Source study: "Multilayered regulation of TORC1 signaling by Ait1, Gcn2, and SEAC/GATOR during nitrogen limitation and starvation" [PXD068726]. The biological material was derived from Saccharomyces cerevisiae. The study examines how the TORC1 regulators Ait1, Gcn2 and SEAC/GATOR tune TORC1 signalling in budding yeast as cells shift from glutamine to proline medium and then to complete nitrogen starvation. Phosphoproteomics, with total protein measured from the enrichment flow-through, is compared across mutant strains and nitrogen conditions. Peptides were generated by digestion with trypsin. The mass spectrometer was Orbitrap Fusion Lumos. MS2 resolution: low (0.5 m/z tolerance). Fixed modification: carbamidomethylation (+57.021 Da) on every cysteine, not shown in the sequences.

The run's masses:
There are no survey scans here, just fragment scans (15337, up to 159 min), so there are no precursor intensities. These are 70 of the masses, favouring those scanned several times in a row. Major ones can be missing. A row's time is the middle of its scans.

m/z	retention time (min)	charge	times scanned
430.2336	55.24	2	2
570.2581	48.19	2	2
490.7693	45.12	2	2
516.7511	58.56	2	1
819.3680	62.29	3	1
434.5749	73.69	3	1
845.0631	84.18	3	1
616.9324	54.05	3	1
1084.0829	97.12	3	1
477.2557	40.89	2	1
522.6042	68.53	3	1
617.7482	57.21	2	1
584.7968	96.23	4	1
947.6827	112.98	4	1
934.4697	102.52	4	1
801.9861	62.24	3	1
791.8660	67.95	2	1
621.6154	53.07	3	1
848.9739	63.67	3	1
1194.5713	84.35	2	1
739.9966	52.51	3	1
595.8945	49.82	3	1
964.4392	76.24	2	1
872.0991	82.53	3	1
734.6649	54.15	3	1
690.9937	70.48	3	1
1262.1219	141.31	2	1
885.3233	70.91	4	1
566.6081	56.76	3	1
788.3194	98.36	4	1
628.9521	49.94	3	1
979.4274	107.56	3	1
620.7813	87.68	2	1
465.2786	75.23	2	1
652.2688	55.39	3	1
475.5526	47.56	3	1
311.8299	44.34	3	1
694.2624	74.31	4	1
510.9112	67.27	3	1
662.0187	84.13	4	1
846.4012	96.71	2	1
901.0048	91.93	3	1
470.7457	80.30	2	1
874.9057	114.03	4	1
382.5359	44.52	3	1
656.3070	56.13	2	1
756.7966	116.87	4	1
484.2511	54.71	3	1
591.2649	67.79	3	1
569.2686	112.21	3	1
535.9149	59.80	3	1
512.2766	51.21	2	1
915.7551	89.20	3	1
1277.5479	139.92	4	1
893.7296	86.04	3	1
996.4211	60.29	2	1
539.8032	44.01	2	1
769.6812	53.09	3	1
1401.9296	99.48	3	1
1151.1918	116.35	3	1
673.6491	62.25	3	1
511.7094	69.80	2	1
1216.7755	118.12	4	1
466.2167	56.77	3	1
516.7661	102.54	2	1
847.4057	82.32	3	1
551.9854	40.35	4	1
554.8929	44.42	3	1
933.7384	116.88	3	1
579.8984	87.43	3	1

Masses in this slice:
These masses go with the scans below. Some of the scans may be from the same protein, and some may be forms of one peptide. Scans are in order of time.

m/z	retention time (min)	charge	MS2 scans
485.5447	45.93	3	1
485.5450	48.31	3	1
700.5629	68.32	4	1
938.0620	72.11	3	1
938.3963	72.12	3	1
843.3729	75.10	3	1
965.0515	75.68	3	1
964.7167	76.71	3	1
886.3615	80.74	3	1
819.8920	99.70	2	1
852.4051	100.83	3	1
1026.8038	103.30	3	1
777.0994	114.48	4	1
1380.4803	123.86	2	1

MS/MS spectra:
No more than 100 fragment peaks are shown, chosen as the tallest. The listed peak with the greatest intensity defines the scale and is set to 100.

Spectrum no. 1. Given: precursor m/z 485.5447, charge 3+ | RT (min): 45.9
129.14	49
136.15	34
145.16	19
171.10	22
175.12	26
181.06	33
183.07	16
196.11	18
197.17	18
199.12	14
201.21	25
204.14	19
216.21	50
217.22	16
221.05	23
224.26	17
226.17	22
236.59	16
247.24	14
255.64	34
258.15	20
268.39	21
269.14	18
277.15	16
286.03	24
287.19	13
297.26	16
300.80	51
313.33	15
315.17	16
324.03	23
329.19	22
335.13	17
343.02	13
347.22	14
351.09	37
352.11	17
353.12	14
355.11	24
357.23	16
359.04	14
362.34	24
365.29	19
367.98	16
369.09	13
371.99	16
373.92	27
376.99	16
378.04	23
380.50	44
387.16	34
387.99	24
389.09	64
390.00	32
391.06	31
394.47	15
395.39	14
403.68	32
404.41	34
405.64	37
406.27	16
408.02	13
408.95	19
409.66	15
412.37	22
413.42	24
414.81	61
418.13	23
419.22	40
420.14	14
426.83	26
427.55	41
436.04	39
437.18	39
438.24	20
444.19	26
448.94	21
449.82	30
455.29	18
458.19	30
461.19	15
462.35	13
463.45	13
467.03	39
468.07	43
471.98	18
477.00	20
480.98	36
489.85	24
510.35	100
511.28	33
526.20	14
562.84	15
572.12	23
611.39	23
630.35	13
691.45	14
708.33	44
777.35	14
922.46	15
Hits:
1) SQYGSGS[Phospho]PTPTHR: 0.95
Fragment annotation: 136.15 is immonium Y | 175.12 is y1 | 216.21 is b2 | 351.09 is a3 | 436.04 is b4 | 467.03 is y8++ | 510.35 is y4 or y9++ | 611.39 is y5 | 708.33 is y6

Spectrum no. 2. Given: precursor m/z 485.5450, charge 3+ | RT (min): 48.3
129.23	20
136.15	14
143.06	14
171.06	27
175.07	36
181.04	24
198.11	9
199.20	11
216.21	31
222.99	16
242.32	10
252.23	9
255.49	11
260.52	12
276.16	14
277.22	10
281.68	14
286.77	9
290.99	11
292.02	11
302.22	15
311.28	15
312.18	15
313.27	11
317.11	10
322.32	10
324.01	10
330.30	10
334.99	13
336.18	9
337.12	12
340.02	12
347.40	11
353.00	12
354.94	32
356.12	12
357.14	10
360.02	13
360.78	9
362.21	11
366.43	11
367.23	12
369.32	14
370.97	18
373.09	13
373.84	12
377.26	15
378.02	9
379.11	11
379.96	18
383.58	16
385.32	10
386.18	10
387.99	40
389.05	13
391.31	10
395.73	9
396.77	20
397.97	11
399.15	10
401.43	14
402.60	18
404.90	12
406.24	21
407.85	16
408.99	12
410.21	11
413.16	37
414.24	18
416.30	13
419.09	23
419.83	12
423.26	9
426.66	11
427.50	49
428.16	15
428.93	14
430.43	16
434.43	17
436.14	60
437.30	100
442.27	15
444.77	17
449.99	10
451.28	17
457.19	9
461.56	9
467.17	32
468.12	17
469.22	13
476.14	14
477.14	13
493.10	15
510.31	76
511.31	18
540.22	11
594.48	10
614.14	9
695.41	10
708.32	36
The same precursor as scan 1, but 2 min later. The peaks in common include that scan's b2, b4, y1, y6 and y8++.
Hits:
1) SQYGSGS[Phospho]PTPTHR: 0.50
2) SQYGS[Phospho]GSPTPTHR: 0.45
The doubt is over which residue is modified.
Fragment annotation under the best match: 175.07 is y1 | 216.21 is b2 | 312.18 is y2 | 354.94 is y6++ | 379.11 is b3 | 413.16 is y3 | 436.14 is b4 | 467.17 is y8++ | 510.31 is y4 or y9++ | 708.32 is y6

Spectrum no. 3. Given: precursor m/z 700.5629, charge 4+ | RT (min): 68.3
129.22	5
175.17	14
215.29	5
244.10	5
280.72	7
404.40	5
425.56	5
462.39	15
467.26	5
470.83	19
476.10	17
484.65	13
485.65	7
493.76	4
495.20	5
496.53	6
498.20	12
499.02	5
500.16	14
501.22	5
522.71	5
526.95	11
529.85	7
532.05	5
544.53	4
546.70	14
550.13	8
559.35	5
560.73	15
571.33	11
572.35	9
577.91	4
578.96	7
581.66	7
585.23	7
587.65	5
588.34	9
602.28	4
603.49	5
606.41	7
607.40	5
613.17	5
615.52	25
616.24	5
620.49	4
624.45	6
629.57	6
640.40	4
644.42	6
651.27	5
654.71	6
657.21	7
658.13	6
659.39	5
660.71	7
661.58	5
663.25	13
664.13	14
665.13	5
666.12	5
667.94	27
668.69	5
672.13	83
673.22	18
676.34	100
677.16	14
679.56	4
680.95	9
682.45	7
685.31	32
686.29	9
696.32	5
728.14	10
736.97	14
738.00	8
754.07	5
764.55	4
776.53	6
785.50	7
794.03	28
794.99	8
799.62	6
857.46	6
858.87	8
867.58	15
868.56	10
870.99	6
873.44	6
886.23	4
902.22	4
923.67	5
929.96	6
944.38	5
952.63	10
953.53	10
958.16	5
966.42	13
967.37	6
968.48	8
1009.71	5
Hits:
1) RIDDANIS[Phospho]TFNENHTNSTENRDR: 0.55
2) RIDDANIST[Phospho]FNENHTNSTENRDR: 0.40
The doubt is over which residue is modified.
Fragment annotation under the best match: 129.22 is a1 | 175.17 is y1 | 500.16 is b4 | 501.22 is b4 M+1 | 546.70 is y9++ | 571.33 is b5 | 615.52 is b11-H3PO4++ or y10++ | 672.13 is y11++ or b18-H3PO4+++ | 676.34 is prec-H3PO4++++ | 685.31 is b6 | 686.29 is b6 M+1 | 736.97 is y12++ or b13-H3PO4++ | 794.03 is y13++ | 867.58 is y14++ or b8-H3PO4 | 952.63 is y16-H3PO4++ | 968.48 is b9-H3PO4

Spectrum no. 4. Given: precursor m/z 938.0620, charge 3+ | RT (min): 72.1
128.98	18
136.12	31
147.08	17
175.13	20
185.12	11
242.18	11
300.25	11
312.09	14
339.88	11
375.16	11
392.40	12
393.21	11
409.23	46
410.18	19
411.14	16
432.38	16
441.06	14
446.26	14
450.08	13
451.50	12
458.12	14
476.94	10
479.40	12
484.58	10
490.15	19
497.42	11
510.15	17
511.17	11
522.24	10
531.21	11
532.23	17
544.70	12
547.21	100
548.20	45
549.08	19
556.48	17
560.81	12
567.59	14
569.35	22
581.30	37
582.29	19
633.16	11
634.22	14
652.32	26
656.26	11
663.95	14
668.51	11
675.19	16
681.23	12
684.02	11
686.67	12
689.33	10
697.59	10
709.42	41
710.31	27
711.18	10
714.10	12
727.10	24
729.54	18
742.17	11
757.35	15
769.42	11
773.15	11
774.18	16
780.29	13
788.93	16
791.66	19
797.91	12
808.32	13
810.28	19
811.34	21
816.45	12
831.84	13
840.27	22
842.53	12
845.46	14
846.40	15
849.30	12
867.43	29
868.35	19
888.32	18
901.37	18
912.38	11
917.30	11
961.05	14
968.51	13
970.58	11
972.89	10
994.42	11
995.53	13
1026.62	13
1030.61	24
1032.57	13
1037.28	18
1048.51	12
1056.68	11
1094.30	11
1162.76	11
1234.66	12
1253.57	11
Hits:
1) RFQDPSDSDLNDDGDS[Phospho]TGTGAATPHR: 0.70
2) RFQDPSDS[Phospho]DLNDDGDSTGTGAATPHR: 0.25
The doubt is over which residue is modified.
Fragment annotation under the best match: 175.13 is y1 | 312.09 is y2 | 409.23 is y3 | 547.21 is b4 | 548.20 is b4 M+1 | 581.30 is y5 | 652.32 is y6 | 709.42 is y7 | 769.42 is y15++ | 846.40 is b7 | 867.43 is y9 | 868.35 is y9 M+1 | 968.51 is y10 | 1048.51 is b9

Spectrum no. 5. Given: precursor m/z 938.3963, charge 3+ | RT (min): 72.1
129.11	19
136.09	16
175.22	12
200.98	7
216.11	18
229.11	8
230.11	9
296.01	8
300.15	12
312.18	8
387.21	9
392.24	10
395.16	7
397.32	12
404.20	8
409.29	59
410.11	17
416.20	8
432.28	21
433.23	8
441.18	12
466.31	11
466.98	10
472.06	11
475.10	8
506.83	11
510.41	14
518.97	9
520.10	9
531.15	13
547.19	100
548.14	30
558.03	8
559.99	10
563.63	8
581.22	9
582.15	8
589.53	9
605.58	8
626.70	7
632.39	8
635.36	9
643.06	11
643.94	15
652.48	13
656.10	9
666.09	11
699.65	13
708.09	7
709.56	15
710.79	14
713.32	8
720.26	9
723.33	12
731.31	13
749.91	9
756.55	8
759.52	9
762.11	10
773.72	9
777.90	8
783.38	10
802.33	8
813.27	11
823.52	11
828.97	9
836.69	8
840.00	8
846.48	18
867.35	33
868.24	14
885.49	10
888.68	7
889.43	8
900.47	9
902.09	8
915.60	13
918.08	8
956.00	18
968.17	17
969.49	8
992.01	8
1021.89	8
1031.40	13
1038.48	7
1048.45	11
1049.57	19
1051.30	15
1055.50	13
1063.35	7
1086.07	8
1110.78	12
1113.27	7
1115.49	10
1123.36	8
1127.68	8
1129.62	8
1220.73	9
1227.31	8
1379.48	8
Hits:
1) RFQDPSDSDLNDDGDS[Phospho]TGTGAATPHR isolated at M+1: 0.65
2) RFQDPSDS[Phospho]DLNDDGDSTGTGAATPHR isolated at M+1: 0.30
The doubt is over which residue is modified.
Fragment annotation under the best match: 129.11 is a1 | 175.22 is y1 | 312.18 is y2 | 392.24 is y3-NH3 | 409.29 is y3 | 410.11 is y3 M+1 | 432.28 is b3 | 433.23 is b3 M+1 | 475.10 is y14+++ | 510.41 is y4 | 547.19 is b4 | 548.14 is b4 M+1 | 581.22 is y5 or b10++ | 605.58 is y13-H3PO4++ | 635.36 is y6-NH3 | 652.48 is y6 | 709.56 is y7 | 713.32 is b6-H2O | 731.31 is b6 | 846.48 is b7 | 867.35 is y9 | 868.24 is y9 M+1 | 1031.40 is b9-NH3 | 1048.45 is b9

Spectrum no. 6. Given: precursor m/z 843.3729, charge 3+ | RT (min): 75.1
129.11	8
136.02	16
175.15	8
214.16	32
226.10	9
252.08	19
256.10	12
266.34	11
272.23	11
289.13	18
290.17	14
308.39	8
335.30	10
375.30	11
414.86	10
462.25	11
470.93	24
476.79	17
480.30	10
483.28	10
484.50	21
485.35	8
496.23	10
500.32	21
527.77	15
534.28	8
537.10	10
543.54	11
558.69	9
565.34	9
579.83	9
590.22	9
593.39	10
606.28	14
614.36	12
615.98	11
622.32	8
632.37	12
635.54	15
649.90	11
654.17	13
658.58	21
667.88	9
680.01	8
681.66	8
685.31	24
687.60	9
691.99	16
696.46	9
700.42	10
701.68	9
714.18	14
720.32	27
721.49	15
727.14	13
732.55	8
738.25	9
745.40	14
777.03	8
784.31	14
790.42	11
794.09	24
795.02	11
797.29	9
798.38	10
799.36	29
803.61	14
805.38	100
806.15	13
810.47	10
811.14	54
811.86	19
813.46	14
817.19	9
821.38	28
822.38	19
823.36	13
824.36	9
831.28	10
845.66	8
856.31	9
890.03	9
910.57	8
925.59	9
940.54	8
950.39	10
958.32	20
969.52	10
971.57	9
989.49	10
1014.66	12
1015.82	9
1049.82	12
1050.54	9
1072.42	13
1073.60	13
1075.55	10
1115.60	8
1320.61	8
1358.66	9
Hits:
1) RIDDANIST[Phospho]FNENHTNSTENR: 0.65
2) RIDDANIS[Phospho]TFNENHTNSTENR: 0.35
The doubt is over which residue is modified.
Fragment annotation under the best match: 129.11 is a1 | 175.15 is y1 | 289.13 is y2 | 500.32 is b4 | 606.28 is y5 | 680.01 is b12-H3PO4++ | 685.31 is b6 | 720.32 is y6 | 721.49 is y6 M+1 | 798.38 is b7 | 805.38 is b14-H3PO4++ | 811.14 is prec-H3PO4+++ | 821.38 is y7 | 958.32 is y8 | 1072.42 is y9 | 1358.66 is b12-H3PO4

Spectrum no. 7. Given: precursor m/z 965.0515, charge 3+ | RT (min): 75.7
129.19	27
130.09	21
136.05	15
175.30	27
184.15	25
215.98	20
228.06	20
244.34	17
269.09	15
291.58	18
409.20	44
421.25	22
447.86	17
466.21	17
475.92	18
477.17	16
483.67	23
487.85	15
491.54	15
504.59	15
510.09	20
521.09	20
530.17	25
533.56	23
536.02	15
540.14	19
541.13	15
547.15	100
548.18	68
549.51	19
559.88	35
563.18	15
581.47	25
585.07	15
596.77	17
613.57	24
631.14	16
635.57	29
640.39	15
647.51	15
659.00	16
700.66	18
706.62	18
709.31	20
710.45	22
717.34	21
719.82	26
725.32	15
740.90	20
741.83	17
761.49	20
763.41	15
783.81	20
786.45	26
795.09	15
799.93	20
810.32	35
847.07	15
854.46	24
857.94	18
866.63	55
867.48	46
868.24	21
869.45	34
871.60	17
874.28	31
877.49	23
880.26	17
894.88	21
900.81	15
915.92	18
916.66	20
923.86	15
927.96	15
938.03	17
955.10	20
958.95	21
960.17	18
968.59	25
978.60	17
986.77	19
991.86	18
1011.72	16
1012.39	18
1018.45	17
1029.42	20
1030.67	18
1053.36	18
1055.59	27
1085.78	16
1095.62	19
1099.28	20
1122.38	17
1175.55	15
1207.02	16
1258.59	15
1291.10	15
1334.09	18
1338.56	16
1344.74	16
Hits:
1) RFQDPS[Phospho]DS[Phospho]DLNDDGDSTGTGAATPHR isolated at M+1: 0.95
Fragment annotation: 129.19 is a1 | 175.30 is y1 | 409.20 is y3 | 547.15 is b4 or b8++ | 581.47 is y5 | 709.31 is y7 | 786.45 is y16++ | 810.32 is y8 | 874.28 is b25-H3PO4+++ | 958.95 is prec-H2O+++ | 968.59 is y10 | 1055.59 is y11 | 1291.10 is b24++

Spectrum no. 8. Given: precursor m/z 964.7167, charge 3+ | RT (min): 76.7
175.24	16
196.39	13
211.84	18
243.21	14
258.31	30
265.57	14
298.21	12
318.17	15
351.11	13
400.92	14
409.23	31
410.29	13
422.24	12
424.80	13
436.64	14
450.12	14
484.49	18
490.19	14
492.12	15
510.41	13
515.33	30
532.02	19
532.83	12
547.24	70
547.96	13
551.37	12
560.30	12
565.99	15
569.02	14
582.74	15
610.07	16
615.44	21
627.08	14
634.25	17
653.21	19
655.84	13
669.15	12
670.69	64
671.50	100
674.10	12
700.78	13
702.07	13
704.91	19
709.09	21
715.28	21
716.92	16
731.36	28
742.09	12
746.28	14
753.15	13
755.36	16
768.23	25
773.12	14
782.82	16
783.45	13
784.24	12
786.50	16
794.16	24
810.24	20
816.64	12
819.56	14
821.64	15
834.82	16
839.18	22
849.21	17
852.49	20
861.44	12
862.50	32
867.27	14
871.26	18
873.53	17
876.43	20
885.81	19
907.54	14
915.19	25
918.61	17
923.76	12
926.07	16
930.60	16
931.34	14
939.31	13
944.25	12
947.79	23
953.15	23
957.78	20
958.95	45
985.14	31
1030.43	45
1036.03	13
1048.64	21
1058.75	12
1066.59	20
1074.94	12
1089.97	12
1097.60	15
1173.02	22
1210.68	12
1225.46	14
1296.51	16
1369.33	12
Hits:
1) RFQDPS[Phospho]DS[Phospho]DLNDDGDSTGTGAATPHR: 0.60
2) RFQDPSDS[Phospho]DLNDDGDS[Phospho]TGTGAATPHR: 0.10
3) RFQDPSDS[Phospho]DLNDDGDST[Phospho]GTGAATPHR: 0.05
The doubt is over which residue is modified.
Fragment annotation under the best match: 409.23 is y3 | 547.24 is b4 or b8++ | 634.25 is y6-H2O | 669.15 is b11-H3PO4++ | 671.50 is y14++ | 786.50 is y16++ | 794.16 is b6-NH3 | 810.24 is y8 | 867.27 is y9 | 958.95 is prec-H2O+++

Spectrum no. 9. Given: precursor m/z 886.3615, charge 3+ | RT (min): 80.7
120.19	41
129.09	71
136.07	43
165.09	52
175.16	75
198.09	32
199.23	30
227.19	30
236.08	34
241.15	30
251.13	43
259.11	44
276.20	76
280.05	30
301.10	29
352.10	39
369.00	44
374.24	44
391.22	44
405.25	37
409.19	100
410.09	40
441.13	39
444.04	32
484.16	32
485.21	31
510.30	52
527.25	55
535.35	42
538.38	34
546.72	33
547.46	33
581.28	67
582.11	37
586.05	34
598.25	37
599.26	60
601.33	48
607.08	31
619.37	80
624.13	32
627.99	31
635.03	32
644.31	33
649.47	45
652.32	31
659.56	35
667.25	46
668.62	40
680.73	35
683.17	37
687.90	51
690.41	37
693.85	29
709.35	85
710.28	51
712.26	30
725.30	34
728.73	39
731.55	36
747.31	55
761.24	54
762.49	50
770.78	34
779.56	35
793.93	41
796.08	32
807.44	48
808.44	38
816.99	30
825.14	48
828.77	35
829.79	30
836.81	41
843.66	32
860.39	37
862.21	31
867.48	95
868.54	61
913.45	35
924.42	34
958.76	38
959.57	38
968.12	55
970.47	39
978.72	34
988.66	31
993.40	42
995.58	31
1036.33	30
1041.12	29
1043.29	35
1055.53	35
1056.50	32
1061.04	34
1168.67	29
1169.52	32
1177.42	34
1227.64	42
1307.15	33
Hits:
1) FQDPSDS[Phospho]DLNDDGDSTGTGAATPHR isolated at M+1: 0.65
2) FQDPS[Phospho]DSDLNDDGDSTGTGAATPHR isolated at M+1: 0.25
3) FQDPSDSDLNDDGDS[Phospho]TGTGAATPHR isolated at M+1: 0.05
The doubt is over which residue is modified.
Fragment annotation under the best match: 175.16 is y1 | 276.20 is b2 | 409.19 is y3 | 510.30 is y4 | 581.28 is y5 | 586.05 is y12++ | 652.32 is y6 | 709.35 is y7 | 710.28 is y7 M+1 | 867.48 is y9 | 868.54 is y9 M+1 | 1041.12 is y20++ | 1055.53 is y11 | 1227.64 is y13

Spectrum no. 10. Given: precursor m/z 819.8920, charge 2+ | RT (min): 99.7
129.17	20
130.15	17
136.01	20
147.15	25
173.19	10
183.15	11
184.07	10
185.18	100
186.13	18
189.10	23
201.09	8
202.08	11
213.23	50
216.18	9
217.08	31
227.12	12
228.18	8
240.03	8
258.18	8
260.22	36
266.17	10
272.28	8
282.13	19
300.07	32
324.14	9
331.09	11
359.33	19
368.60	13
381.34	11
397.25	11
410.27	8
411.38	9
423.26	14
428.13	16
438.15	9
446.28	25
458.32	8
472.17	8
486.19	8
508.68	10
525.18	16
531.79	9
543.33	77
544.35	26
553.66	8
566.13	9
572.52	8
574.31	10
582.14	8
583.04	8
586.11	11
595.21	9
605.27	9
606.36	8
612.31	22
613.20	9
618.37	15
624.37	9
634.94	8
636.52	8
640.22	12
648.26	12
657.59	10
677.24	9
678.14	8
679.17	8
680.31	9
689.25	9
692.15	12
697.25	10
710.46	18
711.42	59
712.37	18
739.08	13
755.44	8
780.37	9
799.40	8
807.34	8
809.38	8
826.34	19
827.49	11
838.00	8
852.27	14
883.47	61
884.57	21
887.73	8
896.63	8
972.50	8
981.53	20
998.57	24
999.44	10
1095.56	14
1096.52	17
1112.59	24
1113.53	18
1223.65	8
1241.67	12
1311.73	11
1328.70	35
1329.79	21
Hits:
1) VLSENDGDVS[Phospho]PSVLK: 0.95
Fragment annotation: 129.17 is y1-H2O | 147.15 is y1 | 185.18 is a2 | 213.23 is b2 | 260.22 is y2 | 272.28 is a3 | 282.13 is b3-H2O | 300.07 is b3 | 359.33 is y3 | 446.28 is y4 | 543.33 is y5 or b5 | 612.31 is y6-H3PO4 | 613.20 is y6-H3PO4 M+1 | 697.25 is b7-H2O | 710.46 is y6 | 711.42 is y7-H3PO4 | 712.37 is y7-H3PO4 M+1 | 809.38 is y7 | 883.47 is y9-H3PO4 | 884.57 is y9-H3PO4 M+1 | 981.53 is y9 | 998.57 is y10-H3PO4 or b10-H3PO4 | 1095.56 is b11-H3PO4 | 1096.52 is y10 | 1112.59 is y11-H3PO4 | 1113.53 is y11-H3PO4 M+1 | 1241.67 is y12-H3PO4 | 1328.70 is y13-H3PO4 | 1329.79 is y13-H3PO4 M+1

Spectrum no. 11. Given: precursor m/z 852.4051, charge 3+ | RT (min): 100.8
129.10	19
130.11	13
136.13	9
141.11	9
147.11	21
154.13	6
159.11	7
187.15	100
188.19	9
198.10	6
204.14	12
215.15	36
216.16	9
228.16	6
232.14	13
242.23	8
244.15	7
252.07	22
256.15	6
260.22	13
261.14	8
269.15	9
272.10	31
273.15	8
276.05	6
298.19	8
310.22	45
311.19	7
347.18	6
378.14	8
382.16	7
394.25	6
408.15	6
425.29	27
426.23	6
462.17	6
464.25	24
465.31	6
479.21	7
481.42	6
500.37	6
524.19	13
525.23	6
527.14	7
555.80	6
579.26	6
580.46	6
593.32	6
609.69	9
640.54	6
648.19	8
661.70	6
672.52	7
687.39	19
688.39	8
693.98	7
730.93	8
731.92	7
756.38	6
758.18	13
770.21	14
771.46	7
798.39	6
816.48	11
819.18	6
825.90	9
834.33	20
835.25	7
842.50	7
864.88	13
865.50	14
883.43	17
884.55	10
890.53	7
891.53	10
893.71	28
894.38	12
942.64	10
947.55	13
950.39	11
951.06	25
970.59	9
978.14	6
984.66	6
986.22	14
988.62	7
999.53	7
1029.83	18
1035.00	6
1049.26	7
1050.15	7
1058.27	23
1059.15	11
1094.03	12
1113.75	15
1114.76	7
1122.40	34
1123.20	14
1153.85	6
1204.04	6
Hits:
1) TLGAGSANGPAVNEGRDIES[Phospho]DGFIK: 0.99
Fragment annotation: 129.10 is y1-H2O | 147.11 is y1 | 187.15 is a2 | 204.14 is y3++ | 215.15 is b2 | 242.23 is y2-H2O | 260.22 is y2 | 272.10 is b3 | 382.16 is b5-H2O | 464.25 is y4 | 465.31 is y4 M+1 | 555.80 is b13++ | 579.26 is y5 | 609.69 is y16+++ or y11-H3PO4++ | 798.39 is a10 | 816.48 is y15-H3PO4++ | 865.50 is y15++ | 890.53 is y8-H3PO4 | 893.71 is y17-H3PO4++ | 942.64 is y17++ | 986.22 is y19-H3PO4++ | 999.53 is y18++ | 1035.00 is y19++ | 1058.27 is y21-H3PO4++ | 1122.40 is y23-H3PO4++

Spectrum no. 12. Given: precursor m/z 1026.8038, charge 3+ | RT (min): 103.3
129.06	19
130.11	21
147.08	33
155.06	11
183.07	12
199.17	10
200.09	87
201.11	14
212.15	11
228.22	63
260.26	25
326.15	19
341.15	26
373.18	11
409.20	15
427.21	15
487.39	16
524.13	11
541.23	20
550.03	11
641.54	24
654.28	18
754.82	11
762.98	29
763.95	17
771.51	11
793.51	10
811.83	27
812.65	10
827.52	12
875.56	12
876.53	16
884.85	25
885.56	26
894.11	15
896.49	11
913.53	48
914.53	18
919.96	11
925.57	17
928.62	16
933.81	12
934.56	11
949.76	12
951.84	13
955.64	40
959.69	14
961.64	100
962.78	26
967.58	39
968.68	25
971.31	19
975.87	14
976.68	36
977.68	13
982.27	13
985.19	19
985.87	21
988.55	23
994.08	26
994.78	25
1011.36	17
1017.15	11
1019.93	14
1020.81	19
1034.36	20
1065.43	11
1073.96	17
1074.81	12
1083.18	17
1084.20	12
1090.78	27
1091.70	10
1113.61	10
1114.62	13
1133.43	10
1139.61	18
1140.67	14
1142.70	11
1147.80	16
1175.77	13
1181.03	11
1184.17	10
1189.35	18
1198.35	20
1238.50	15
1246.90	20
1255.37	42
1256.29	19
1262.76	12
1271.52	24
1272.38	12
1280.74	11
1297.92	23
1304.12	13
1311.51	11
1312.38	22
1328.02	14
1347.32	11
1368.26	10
Hits:
1) NLLS[Phospho]SSDSRRNS[Phospho]QDEDSLPNNTNLIK isolated at M+1: 0.25
2) NLLS[Phospho]SSDS[Phospho]RRNSQDEDSLPNNTNLIK isolated at M+1: 0.20
3) NLLSSSDS[Phospho]RRNS[Phospho]QDEDSLPNNTNLIK isolated at M+1: 0.15
4) NLLSS[Phospho]SDSRRNS[Phospho]QDEDSLPNNTNLIK isolated at M+1: 0.10
The doubt is over which residue is modified.
Fragment annotation under the best match: 130.11 is y1-NH3 | 147.08 is y1 | 200.09 is a2 | 228.22 is b2 | 260.26 is y2 | 341.15 is b3 | 373.18 is y3 | 487.39 is y4 | 550.03 is b10-H3PO4++ | 654.28 is a6 | 811.83 is b14-H3PO4++ | 876.53 is b15-H3PO4++ | 913.53 is y8 | 914.53 is y8 M+1 | 925.57 is b15++ | 994.08 is prec-H3PO4+++ | 1020.81 is prec-H2O+++ | 1083.18 is b18++ | 1113.61 is y10 | 1139.61 is b20-H3PO4++ | 1304.12 is b23-H3PO4++

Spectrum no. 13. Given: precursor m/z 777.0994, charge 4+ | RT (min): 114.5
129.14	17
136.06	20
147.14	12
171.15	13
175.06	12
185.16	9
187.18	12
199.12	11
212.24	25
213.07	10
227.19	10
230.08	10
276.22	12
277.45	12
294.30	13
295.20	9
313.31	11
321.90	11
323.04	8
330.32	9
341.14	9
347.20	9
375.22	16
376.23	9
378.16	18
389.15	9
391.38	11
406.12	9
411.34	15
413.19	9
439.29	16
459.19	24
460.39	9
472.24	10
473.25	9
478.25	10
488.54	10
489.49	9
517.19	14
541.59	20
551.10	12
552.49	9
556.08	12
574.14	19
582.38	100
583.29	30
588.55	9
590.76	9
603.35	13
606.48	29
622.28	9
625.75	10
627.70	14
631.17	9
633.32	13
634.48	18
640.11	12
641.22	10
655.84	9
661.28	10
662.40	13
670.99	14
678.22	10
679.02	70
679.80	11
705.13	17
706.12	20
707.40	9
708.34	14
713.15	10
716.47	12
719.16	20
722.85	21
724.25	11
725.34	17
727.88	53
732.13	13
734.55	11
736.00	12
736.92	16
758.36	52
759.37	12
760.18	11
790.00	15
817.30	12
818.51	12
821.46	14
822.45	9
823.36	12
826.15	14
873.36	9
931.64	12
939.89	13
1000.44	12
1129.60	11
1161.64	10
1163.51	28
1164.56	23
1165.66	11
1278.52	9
Hits:
1) T[Phospho]LSNPN[Deamidated]DFQEPNYLLDPGNHPSDHFR: 0.35
2) T[Phospho]LSNPNDFQEPNYLLDPGNHPSDHFR isolated at M+1: 0.20
3) T[Phospho]LSN[Deamidated]PNDFQEPNYLLDPGNHPSDHFR: 0.15
4) T[Phospho]LSNPNDFQ[Deamidated]EPNYLLDPGNHPSDHFR: 0.05
The extra dalton could be deamidation or an isotope peak.
Fragment annotation under the best match: 136.06 is immonium Y | 175.06 is y1 | 459.19 is y3 | 460.39 is y3 M+1 | 574.14 is y4 | 582.38 is y10++ | 661.28 is y5 | 708.34 is b6 | 725.34 is b7-H3PO4 | 758.36 is y6 | 759.37 is y6 M+1 | 823.36 is b7 | 939.89 is y16++ | 1000.44 is b9-H3PO4 or b18-H3PO4++ | 1163.51 is y10 | 1164.56 is y10 M+1 | 1278.52 is y11

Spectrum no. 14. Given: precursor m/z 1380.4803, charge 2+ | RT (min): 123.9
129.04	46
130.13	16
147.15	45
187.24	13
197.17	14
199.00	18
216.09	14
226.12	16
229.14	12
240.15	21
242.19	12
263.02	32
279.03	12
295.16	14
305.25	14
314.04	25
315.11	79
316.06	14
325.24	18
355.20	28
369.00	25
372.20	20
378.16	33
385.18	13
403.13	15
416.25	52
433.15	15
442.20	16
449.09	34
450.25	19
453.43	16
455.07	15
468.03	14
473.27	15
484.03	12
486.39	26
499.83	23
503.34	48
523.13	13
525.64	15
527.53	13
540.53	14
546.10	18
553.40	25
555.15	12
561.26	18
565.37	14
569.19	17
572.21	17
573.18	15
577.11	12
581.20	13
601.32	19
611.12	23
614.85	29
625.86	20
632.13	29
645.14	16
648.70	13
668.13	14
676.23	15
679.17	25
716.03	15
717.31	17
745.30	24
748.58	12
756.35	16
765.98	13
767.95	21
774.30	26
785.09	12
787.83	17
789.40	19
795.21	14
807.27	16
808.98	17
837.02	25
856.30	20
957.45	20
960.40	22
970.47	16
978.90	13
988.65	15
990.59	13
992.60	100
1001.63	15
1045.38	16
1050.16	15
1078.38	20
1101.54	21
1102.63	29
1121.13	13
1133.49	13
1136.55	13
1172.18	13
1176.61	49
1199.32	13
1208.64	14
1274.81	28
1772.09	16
Hits:
1) DM[Oxidation]DADDS[Phospho]S[Phospho]DDEDGDLNELESTPAK: 0.99
Fragment annotation: 129.04 is y1-H2O | 147.15 is y1 | 263.02 is b2 | 315.11 is y3 | 378.16 is b3 | 416.25 is y4 | 449.09 is b4 | 503.34 is y5 | 546.10 is b5-H2O | 632.13 is y6 | 679.17 is b6 | 745.30 is y7 | 970.47 is y9-H2O | 988.65 is y9 | 992.60 is y18-H3PO4++ | 1101.54 is y10

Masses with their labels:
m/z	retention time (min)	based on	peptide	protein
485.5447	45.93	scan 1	SQYGSGS[Phospho]PTPTHR	YNL115C (or a close relative)
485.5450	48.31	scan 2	SQYGSGS[Phospho]PTPTHR (site uncertain)	YNL115C (or a close relative)
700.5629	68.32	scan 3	RIDDANIS[Phospho]TFNENHTNSTENRDR (site uncertain)	YNL115C (or a close relative)
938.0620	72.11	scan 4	RFQDPSDSDLNDDGDS[Phospho]TGTGAATPHR (site uncertain)	YJL070C
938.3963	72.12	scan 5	RFQDPSDSDLNDDGDS[Phospho]TGTGAATPHR isolated at M+1 (site uncertain)	YJL070C
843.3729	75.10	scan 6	RIDDANIST[Phospho]FNENHTNSTENR (site uncertain)	YNL115C (or a close relative)
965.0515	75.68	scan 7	RFQDPS[Phospho]DS[Phospho]DLNDDGDSTGTGAATPHR isolated at M+1	YJL070C
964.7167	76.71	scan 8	RFQDPS[Phospho]DS[Phospho]DLNDDGDSTGTGAATPHR (uncertain)	YJL070C, if the peptide is right
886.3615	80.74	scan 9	FQDPSDS[Phospho]DLNDDGDSTGTGAATPHR isolated at M+1 (site uncertain)	YJL070C
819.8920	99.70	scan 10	VLSENDGDVS[Phospho]PSVLK	YJL070C
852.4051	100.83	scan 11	TLGAGSANGPAVNEGRDIES[Phospho]DGFIK	YNL115C (or a close relative)
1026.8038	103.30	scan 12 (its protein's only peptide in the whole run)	NLLS[Phospho]SSDSRRNS[Phospho]QDEDSLPNNTNLIK isolated at M+1 (only a guess)	BSC6, if the peptide is right (rests on one peptide)
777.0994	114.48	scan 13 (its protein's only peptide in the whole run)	T[Phospho]LSNPN[Deamidated]DFQEPNYLLDPGNHPSDHFR (only a guess)	LCB3, if the peptide is right (rests on one peptide)
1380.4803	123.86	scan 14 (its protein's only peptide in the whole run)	DM[Oxidation]DADDS[Phospho]S[Phospho]DDEDGDLNELESTPAK	SRM1 (rests on one peptide)

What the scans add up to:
- Scans 1, 2, 3, 6 and 11: 4 peptides of Uncharacterized vacuolar membrane protein YNL115C (YNL115C, P53925). These scans cover residues 37-61 and 215-250 of its 644 residues. Each could also come from a close relative.
- Scans 4, 5, 7, 9 and 10: 3 peptides of Inactive deaminase YJL070C (YJL070C, P40361). These scans cover residues 32-46 and 173-198 of its 888 residues. Scan 8 may belong here too.